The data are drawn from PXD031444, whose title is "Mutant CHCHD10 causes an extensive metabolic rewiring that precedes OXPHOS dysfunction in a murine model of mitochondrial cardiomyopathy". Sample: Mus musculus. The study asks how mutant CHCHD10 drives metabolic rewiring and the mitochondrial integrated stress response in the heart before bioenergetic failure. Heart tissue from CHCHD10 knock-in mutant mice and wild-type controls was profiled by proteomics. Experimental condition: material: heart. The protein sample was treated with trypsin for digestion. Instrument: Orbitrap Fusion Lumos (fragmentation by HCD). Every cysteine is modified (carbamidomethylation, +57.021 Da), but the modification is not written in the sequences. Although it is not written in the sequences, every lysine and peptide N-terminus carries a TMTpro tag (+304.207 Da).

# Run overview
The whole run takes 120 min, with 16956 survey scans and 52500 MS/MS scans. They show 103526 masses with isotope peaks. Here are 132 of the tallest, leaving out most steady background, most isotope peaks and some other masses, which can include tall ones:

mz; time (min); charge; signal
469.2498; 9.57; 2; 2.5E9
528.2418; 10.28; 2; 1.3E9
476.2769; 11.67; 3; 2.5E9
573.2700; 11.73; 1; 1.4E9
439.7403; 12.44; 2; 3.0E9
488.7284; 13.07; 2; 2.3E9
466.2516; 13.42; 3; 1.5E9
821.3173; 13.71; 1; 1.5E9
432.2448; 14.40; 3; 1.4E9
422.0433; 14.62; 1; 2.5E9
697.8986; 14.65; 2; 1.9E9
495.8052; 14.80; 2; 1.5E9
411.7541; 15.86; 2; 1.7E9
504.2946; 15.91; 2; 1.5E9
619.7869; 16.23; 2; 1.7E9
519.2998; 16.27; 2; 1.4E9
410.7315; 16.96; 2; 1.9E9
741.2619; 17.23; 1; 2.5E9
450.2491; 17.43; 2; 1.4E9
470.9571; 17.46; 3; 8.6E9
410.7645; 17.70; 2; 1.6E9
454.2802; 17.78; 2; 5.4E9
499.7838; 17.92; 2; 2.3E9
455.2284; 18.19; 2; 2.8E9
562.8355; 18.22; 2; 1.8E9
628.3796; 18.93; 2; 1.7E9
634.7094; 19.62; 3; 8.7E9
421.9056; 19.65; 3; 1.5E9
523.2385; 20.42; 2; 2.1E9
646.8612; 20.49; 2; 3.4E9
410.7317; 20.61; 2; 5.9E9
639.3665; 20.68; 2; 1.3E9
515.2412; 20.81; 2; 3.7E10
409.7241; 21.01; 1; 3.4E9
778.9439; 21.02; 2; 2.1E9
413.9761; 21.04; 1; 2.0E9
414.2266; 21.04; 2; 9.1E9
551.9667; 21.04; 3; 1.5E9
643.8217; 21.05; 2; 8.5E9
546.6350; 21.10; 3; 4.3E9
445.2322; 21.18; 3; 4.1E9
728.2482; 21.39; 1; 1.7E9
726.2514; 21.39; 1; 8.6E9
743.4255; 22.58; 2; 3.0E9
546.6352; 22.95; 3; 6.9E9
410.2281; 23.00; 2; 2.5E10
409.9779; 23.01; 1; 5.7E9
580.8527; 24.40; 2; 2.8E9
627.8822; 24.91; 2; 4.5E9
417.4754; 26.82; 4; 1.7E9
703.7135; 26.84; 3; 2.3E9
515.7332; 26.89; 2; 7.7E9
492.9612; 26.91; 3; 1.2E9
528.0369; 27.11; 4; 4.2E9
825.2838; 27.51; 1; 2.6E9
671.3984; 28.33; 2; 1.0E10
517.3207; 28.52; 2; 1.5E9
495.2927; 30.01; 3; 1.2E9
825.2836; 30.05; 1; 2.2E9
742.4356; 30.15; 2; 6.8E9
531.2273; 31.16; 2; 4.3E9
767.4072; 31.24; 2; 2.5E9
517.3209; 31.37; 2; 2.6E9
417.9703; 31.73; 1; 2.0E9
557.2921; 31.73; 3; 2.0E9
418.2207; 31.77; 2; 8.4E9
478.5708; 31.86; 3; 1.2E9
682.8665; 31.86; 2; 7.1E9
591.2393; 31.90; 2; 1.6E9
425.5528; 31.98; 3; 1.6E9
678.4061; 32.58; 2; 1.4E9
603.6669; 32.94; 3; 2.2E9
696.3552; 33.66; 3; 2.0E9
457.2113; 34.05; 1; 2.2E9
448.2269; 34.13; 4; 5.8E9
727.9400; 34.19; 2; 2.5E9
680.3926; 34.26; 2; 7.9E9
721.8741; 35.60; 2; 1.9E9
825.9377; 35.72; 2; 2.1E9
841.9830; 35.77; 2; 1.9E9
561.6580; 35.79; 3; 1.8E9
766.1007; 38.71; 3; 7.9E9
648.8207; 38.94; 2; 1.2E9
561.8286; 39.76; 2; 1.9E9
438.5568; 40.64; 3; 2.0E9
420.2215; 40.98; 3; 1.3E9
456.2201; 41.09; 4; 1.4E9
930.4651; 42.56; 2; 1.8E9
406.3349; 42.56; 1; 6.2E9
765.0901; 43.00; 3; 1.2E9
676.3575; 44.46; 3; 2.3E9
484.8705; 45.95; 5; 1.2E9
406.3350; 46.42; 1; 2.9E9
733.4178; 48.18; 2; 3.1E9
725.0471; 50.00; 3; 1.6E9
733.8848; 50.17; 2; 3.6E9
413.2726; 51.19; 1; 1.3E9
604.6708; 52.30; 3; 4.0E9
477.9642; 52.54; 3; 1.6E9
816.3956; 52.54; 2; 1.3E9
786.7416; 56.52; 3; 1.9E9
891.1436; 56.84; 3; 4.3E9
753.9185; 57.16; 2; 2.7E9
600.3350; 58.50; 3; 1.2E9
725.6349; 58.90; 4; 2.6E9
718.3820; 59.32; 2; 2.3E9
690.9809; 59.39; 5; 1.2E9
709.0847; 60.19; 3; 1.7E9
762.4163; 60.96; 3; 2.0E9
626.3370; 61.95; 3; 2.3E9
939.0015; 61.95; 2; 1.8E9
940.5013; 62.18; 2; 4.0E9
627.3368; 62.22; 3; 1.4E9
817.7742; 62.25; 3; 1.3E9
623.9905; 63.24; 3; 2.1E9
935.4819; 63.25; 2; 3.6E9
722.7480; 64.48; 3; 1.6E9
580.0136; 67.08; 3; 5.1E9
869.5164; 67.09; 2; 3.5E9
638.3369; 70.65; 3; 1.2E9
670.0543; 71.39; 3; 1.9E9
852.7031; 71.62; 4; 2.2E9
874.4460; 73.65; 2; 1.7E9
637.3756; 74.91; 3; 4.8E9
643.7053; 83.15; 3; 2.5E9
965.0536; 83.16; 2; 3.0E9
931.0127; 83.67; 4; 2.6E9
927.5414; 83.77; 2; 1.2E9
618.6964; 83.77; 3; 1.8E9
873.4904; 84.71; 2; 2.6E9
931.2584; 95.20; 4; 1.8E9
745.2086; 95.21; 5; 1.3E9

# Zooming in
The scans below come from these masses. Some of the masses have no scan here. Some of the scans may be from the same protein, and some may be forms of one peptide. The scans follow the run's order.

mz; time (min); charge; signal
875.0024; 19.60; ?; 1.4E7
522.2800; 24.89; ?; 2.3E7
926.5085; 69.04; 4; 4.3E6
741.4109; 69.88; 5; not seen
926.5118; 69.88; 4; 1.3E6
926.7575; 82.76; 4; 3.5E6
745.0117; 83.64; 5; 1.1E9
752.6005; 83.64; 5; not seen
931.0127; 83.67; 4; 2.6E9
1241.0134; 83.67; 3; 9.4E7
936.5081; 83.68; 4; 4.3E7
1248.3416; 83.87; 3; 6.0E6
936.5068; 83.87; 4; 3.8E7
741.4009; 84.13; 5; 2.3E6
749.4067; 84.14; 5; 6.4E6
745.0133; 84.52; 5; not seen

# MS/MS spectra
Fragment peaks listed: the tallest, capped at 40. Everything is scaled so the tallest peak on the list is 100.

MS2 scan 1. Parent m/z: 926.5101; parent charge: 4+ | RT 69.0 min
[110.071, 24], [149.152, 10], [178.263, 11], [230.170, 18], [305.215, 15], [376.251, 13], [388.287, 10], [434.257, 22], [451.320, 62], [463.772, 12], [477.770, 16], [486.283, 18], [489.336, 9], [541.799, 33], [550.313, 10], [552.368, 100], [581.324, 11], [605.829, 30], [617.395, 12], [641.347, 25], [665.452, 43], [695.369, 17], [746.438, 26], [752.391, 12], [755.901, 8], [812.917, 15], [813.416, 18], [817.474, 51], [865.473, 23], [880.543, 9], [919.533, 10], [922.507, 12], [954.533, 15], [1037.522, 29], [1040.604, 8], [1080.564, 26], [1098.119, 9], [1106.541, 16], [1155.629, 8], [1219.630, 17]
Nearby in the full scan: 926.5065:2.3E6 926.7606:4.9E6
Explained peaks:
- 110.07: immonium H
- 305.22: whole tag
- 376.25: b1
- 451.32: y1
- 477.77: b6^2
- 489.34: b2
- 541.80: b7^2
- 552.37: y2
- 605.83: b8^2
- 617.40: b3
- 641.35: b9^2
- 665.45: y3
- 746.44: b4
- 812.92: b12^2
- 813.42: b12^2 isotope
- 817.47: b5
- 880.54: y5
- 919.53: y11^2
- 954.53: b6
Proposed peptide: ALQEAHQQALDDLQAEED[-18.0106]KVNTLTK, 0.40; ALQEAHQQALDDLQAE[-18.0106]EDKVNTLTK, 0.20; ALQEAHQQALDDLQAEE[-18.0106]DKVNTLTK, 0.20; something unlisted, 0.20
Localization is not certain.

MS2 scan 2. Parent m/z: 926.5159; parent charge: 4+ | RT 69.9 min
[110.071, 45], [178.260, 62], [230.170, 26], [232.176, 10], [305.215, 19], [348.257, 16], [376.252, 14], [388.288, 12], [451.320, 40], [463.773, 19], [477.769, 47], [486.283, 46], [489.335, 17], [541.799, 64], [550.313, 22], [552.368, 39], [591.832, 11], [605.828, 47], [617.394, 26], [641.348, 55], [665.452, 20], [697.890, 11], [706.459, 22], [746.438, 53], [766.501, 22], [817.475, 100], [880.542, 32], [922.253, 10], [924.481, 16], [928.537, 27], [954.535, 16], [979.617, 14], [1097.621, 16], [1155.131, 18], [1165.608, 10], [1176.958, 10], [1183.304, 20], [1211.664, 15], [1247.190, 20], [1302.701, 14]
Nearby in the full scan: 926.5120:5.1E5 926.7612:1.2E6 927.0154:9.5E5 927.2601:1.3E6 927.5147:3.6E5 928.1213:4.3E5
Explained peaks:
- 110.07: immonium H
- 305.22: whole tag
- 348.26: a1
- 376.25: b1
- 451.32: y1
- 477.77: b6^2
- 489.34: b2
- 541.80: b7^2
- 552.37: y2
- 605.83: b8^2
- 617.39: b3
- 641.35: b9^2
- 665.45: y3
- 697.89: b10^2
- 706.46: y7^2
- 746.44: b4
- 766.50: y4
- 817.48: b5
- 880.54: y5
- 922.25: precursor-NH3^4
- 924.48: b14^2
- 928.54: y11^2
- 954.54: b6
- 979.62: y6
- 1097.62: y14^2
- 1155.13: y15^2
- 1211.66: y16^2
- 1247.19: y17^2
- 1302.70: y18-NH3^2
Proposed peptide: ALQEAHQQALDD[-18.0106]LQAEEDKVNTLTK, 0.65; ALQEAHQQALD[-18.0106]DLQAEEDKVNTLTK, 0.20; something unlisted, 0.15
Localization is not certain.

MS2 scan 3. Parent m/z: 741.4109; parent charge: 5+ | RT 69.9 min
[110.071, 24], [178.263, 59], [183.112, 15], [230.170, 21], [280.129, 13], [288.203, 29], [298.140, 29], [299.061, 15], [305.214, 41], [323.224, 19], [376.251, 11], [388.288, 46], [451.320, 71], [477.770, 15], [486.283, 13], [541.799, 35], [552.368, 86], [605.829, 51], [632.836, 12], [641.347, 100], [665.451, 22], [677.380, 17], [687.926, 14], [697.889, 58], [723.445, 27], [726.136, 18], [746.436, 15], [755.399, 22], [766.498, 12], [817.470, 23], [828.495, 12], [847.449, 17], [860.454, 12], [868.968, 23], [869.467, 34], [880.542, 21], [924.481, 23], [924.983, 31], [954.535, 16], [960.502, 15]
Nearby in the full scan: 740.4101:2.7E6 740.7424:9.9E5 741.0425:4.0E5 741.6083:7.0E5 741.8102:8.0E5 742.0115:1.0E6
Explained peaks:
- 110.07: immonium H
- 305.21: whole tag
- 376.25: b1
- 451.32: y1
- 477.77: b6^2
- 541.80: b7^2
- 552.37: y2
- 605.83: b8^2
- 632.84: b9-NH3^2
- 641.35: b9^2
- 665.45: y3
- 677.38: int(EDK)
- 697.89: b10^2
- 746.44: b4
- 755.40: b11^2
- 766.50: y4
- 817.47: b5
- 828.50: y9^2
- 860.45: b13^2
- 880.54: y5
- 924.48: b14^2
- 924.98: b14^2 isotope
- 954.54: b6
Proposed peptide: ALQEAHQQALDD[-18.0106]LQAEEDKVNTLTK, 0.75; ALQEAHQQALD[-18.0106]DLQAEEDKVNTLTK, 0.10; something unlisted, 0.15
Localization is not certain.

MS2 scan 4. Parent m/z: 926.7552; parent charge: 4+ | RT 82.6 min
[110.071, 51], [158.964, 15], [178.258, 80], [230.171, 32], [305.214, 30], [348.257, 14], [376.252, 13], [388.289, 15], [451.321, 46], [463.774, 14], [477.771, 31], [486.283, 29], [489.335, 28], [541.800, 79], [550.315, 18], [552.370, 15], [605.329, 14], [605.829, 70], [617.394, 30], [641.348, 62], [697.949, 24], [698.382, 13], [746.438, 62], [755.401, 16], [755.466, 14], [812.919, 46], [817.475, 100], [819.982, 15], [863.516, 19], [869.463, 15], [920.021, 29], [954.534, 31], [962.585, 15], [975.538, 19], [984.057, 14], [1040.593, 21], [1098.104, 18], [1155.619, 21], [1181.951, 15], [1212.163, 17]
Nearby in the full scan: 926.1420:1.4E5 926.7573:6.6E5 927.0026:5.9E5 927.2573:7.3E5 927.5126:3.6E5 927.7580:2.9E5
Explained peaks:
- 110.07: immonium H
- 305.21: whole tag
- 348.26: a1
- 376.25: b1
- 451.32: y1
- 477.77: b6^2
- 489.34: b2
- 541.80: b7^2
- 552.37: y2
- 605.83: b8^2
- 617.39: b3
- 641.35: b9^2
- 697.95: y7^2
- 746.44: b4
- 755.40: b11^2
- 755.47: y8^2
- 812.92: b12^2
- 817.48: b5
- 819.98: y9^2
- 863.52: y5
- 869.46: b13^2
- 920.02: y11^2
- 954.53: b6
- 962.59: y6
- 975.54: y12-NH3^2
- 984.06: y12^2
- 1040.59: y13^2
- 1098.10: y14^2
- 1155.62: y15^2
- 1212.16: y16^2
Proposed peptide: ALQEAHQQALDDLQAEEDKVN[-17.0265]TLTK, 0.70; something unlisted, 0.30

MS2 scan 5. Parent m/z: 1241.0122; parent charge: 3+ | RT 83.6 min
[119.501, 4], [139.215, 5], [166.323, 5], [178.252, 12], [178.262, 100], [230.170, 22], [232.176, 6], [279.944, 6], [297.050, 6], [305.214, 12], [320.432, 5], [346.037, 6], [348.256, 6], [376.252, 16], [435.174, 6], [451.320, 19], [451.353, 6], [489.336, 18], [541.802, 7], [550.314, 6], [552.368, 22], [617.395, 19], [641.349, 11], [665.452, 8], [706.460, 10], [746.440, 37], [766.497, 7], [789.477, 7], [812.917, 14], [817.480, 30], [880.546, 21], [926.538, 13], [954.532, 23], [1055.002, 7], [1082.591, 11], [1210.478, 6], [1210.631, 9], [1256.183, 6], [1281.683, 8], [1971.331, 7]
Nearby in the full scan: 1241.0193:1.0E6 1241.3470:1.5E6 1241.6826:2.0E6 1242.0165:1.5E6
Explained peaks:
- 305.21: whole tag
- 348.26: a1
- 376.25: b1
- 451.32: y1
- 489.34: b2
- 541.80: b7^2
- 552.37: y2
- 617.40: b3
- 641.35: b9^2
- 665.45: y3
- 706.46: y7^2
- 746.44: b4
- 766.50: y4
- 789.48: a5
- 812.92: b12^2
- 817.48: b5
- 880.55: y5
- 926.54: a6
- 954.53: b6
- 1082.59: b7
- 1256.18: y17^2
- 1281.68: b9
Proposed peptide: ALQEAHQQALDDLQAEEDKVNTLTK, 0.99

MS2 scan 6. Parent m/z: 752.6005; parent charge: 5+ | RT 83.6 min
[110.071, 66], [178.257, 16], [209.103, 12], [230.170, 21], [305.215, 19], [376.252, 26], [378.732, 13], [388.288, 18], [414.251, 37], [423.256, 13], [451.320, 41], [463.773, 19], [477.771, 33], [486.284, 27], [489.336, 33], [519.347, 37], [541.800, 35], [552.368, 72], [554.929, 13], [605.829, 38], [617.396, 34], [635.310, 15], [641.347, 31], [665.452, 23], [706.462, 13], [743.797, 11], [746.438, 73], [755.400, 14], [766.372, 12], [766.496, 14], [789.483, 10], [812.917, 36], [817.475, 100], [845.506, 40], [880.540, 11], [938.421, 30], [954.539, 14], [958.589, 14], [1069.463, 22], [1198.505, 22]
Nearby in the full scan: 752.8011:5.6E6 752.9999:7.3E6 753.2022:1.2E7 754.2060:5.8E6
Relative to scan 5, this peptide measures about 37.95 Da heavier. The peaks in common include that scan's b9^2, b12^2, y1, y2, y3, y4, y5 and y7^2.
Explained peaks:
- 110.07: immonium H
- 209.10: int(AH)
- 305.22: whole tag
- 376.25: b1
- 451.32: y1
- 477.77: b6^2
- 489.34: b2
- 541.80: b7^2
- 552.37: y2
- 605.83: b8^2
- 617.40: b3
- 641.35: b9^2
- 665.45: y3
- 706.46: y7^2
- 746.44: b4
- 755.40: b11^2
- 766.50: y4
- 789.48: a5
- 812.92: b12^2
- 817.48: b5
- 880.54: y5
- 954.54: b6
Proposed peptide: ALQEAHQQALDDLQAEEDKVNTLTK and a calcium ion in place of two protons (+37.947 Da), position not fixed by the fragments, 0.90

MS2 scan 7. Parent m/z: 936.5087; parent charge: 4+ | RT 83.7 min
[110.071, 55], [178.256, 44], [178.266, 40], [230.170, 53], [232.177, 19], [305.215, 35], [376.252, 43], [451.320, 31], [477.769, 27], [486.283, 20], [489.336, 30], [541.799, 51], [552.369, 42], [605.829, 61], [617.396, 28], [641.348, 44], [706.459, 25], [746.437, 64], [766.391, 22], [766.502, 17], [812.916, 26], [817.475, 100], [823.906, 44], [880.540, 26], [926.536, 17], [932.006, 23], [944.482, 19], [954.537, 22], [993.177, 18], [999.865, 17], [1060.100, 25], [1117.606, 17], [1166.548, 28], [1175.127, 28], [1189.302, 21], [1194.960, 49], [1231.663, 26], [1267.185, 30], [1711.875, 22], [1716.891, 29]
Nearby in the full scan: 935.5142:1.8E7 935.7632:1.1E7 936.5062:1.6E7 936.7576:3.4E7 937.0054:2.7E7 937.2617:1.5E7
Compared with scan 5, the neutral mass is about 21.99 Da heavier. The peaks in common include scan 5's b7^2, b9^2, b12^2, y1, y2, y4, y5 and y7^2. Shifted by that mass, divided by the ion's charge: that scan's y17^2 to 1267.19.
Explained peaks:
- 110.07: immonium H
- 305.22: whole tag
- 376.25: b1
- 451.32: y1
- 477.77: b6^2
- 489.34: b2
- 541.80: b7^2
- 552.37: y2
- 605.83: b8^2
- 617.40: b3
- 641.35: b9^2
- 706.46: y7^2
- 746.44: b4
- 766.50: y4
- 812.92: b12^2
- 817.48: b5
- 880.54: y5
- 926.54: a6
- 932.01: precursor-H2O^4
- 954.54: b6
- 993.18: b21^3
- 999.87: y21^3
- 1060.10: y13^2
- 1117.61: y14^2
- 1166.55: b18^2
- 1175.13: y15^2
- 1231.66: y16^2
- 1267.19: y17^2
Proposed peptide: ALQEAHQQALDDLQAEEDKVNTLTK and a sodium ion in place of a proton (+21.982 Da), position not fixed by the fragments, 0.90

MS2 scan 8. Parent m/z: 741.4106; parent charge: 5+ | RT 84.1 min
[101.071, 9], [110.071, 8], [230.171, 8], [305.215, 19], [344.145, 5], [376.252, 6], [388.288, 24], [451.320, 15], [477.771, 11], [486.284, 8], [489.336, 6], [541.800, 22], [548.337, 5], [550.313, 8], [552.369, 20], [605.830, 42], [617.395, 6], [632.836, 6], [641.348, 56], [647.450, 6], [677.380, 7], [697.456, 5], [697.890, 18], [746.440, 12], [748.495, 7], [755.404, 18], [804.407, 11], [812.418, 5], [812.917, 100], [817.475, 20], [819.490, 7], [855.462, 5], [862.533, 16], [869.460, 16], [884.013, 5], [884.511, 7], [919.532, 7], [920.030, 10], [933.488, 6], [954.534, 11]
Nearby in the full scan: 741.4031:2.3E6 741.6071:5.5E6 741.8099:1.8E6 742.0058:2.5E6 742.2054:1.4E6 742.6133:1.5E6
Compared with scan 5, this peptide measures about 18.00 Da lighter. Shared peaks include that scan's b4, b5, b6, b7^2, b9^2, b12^2, y1 and y2. Moved by the same mass, divided by the ion's charge: scan 5's y4 to 748.50, y5 to 862.53, y7^2 to 697.46.
Explained peaks:
- 101.07: immonium Q
- 110.07: immonium H
- 305.22: whole tag
- 344.15: int(LDD)
- 376.25: b1
- 451.32: y1
- 477.77: b6^2
- 489.34: b2
- 541.80: b7^2
- 548.34: int(DK)
- 552.37: y2
- 605.83: b8^2
- 617.40: b3
- 632.84: b9-NH3^2
- 641.35: b9^2
- 677.38: int(EDK)
- 697.46: y7^2
- 697.89: b10^2
- 746.44: b4
- 748.50: y4
- 755.40: b11^2
- 804.41: b12-NH3^2
- 812.92: b12^2
- 817.48: b5
- 819.49: y9^2
- 862.53: y5
- 869.46: b13^2
- 884.01: y10^2
- 884.51: y10^2 isotope
- 919.53: y11^2
- 920.03: y11^2 isotope
- 933.49: b14^2
- 954.53: b6
Proposed peptide: ALQEAHQQALDDLQAEEDKVNT[-18.0106]LTK, 0.80; something unlisted, 0.20

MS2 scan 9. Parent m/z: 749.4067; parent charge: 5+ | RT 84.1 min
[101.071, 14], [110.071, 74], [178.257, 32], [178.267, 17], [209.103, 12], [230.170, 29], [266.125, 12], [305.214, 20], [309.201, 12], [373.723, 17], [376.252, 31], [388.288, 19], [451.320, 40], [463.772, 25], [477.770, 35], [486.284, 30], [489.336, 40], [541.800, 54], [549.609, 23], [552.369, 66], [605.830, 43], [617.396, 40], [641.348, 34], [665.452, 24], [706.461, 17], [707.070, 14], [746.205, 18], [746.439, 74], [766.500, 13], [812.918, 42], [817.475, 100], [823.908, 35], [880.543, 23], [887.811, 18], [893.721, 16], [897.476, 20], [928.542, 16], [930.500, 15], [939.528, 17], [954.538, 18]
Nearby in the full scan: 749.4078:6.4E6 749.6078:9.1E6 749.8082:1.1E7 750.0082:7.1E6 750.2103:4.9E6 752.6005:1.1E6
Same neutral mass as scan 7, at another charge and at about the same time. A modification may sit on another residue here, which would move the fragments between the two sites. The peaks in common include scan 7's b7^2, b8^2, b9^2, y1, y2, y4, y5 and y7^2.
Explained peaks:
- 101.07: immonium Q
- 110.07: immonium H
- 209.10: int(AH)
- 266.13: int(HQ)
- 305.21: whole tag
- 376.25: b1
- 451.32: y1
- 477.77: b6^2
- 489.34: b2
- 541.80: b7^2
- 552.37: y2
- 605.83: b8^2
- 617.40: b3
- 641.35: b9^2
- 665.45: y3
- 706.46: y7^2
- 746.44: b4
- 766.50: y4
- 817.48: b5
- 823.91: b12^2
- 880.54: y5
- 887.81: y18^3
- 928.54: y11^2
- 930.50: y19^3
- 954.54: b6
Proposed peptide: ALQEAHQQALDDLQAEEDKVNTLTK and a sodium ion in place of a proton (+21.982 Da), position not fixed by the fragments, 0.90

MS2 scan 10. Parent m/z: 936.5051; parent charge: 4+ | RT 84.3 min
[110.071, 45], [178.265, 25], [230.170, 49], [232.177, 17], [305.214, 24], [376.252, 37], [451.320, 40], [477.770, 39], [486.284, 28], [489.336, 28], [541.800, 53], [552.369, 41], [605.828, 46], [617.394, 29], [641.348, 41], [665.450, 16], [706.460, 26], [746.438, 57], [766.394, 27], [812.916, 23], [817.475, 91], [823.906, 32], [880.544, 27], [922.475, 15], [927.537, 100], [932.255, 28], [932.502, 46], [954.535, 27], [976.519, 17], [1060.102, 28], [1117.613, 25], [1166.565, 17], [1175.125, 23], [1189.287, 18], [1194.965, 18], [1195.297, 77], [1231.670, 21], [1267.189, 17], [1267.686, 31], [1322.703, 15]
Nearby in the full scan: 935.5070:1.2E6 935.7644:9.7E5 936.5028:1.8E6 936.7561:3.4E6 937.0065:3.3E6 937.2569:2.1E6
Same neutral mass as scan 9, at another charge and at about the same time. A modification may sit on another residue here, which would move the fragments between the two sites. Recurring here: scan 9's b7^2, b8^2, b9^2, y1, y2, y3, y5 and y7^2.
Explained peaks:
- 110.07: immonium H
- 305.21: whole tag
- 376.25: b1
- 451.32: y1
- 477.77: b6^2
- 489.34: b2
- 541.80: b7^2
- 552.37: y2
- 605.83: b8^2
- 617.39: b3
- 641.35: b9^2
- 665.45: y3
- 706.46: y7^2
- 746.44: b4
- 812.92: b12^2
- 817.48: b5
- 880.54: y5
- 932.26: precursor-NH3^4
- 932.50: precursor-NH3^4 isotope
- 954.54: b6
- 1060.10: y13^2
- 1117.61: y14^2
- 1175.13: y15^2
- 1231.67: y16^2
- 1267.19: y17^2
- 1267.69: y17^2 isotope
- 1322.70: y18-NH3^2
Proposed peptide: ALQEAHQQALDDLQAEEDKVNTLTK with a sodium ion in place of a proton (+21.982 Da) (unlocalised), 0.90

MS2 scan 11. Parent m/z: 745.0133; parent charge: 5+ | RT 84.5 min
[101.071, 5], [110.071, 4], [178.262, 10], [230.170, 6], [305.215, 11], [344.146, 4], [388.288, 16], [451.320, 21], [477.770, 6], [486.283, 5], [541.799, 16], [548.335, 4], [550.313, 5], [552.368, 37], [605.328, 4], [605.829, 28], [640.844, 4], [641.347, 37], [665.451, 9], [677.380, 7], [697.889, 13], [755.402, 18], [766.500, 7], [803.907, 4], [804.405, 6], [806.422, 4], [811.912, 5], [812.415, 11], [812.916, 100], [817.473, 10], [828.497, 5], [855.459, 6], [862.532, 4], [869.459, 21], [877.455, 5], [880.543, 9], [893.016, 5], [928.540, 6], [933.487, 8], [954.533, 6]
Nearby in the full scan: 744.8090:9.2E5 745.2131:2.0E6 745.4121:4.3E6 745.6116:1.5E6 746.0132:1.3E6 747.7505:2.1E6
Same neutral mass as scan 5, in a different charge state. The peaks in common include that scan's b7^2, b9^2, b12^2, y1, y2, y3, y4 and y5.
Explained peaks:
- 101.07: immonium Q
- 110.07: immonium H
- 305.22: whole tag
- 344.15: int(LDD)
- 451.32: y1
- 477.77: b6^2
- 541.80: b7^2
- 548.34: int(DK)
- 552.37: y2
- 605.83: b8^2
- 641.35: b9^2
- 665.45: y3
- 677.38: int(EDK)
- 697.89: b10^2
- 755.40: b11^2
- 766.50: y4
- 803.91: b12-H2O^2
- 804.41: b12-NH3^2
- 806.42: int(EEDK)
- 812.92: b12^2
- 817.47: b5
- 828.50: y9^2
- 862.53: y5-H2O
- 869.46: b13^2
- 880.54: y5
- 893.02: y10^2
- 928.54: y11^2
- 933.49: b14^2
- 954.53: b6
Proposed peptide: ALQEAHQQALDDLQAEEDKVNTLTK, 0.99

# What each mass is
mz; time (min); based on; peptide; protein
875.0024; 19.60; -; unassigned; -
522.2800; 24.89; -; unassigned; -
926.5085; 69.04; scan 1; ALQEAHQQALDDLQAEED[-18.0106]KVNTLTK (site uncertain); Myh6 (or a close relative)
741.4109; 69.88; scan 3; ALQEAHQQALDD[-18.0106]LQAEEDKVNTLTK (site uncertain); Myh6 (or a close relative)
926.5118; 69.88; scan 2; ALQEAHQQALDD[-18.0106]LQAEEDKVNTLTK (site uncertain); Myh6 (or a close relative)
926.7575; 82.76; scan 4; ALQEAHQQALDDLQAEEDKVN[-17.0265]TLTK (uncertain); Myh6 (or a close relative), if the peptide is right
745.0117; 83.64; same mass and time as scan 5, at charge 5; ALQEAHQQALDDLQAEEDKVNTLTK; Myh6 (or a close relative)
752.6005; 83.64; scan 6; ALQEAHQQALDDLQAEEDKVNTLTK with a calcium ion in place of two protons (+37.947 Da); the site is not settled; Myh6 (or a close relative)
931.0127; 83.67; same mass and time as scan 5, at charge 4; ALQEAHQQALDDLQAEEDKVNTLTK; Myh6 (or a close relative)
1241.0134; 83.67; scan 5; ALQEAHQQALDDLQAEEDKVNTLTK; Myh6 (or a close relative)
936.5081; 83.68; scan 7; ALQEAHQQALDDLQAEEDKVNTLTK, carrying a sodium ion in place of a proton (+21.982 Da) at an undetermined site; Myh6 (or a close relative)
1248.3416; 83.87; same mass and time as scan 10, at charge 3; ALQEAHQQALDDLQAEEDKVNTLTK and a sodium ion in place of a proton (+21.982 Da), position not fixed by the fragments; Myh6 (or a close relative)
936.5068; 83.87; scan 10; ALQEAHQQALDDLQAEEDKVNTLTK and a sodium ion in place of a proton (+21.982 Da), position not fixed by the fragments; Myh6 (or a close relative)
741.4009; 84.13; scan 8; ALQEAHQQALDDLQAEEDKVNT[-18.0106]LTK (uncertain); Myh6 (or a close relative), if the peptide is right
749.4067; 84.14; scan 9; ALQEAHQQALDDLQAEEDKVNTLTK, carrying a sodium ion in place of a proton (+21.982 Da) at an undetermined site; Myh6 (or a close relative)
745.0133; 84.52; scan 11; ALQEAHQQALDDLQAEEDKVNTLTK; Myh6 (or a close relative)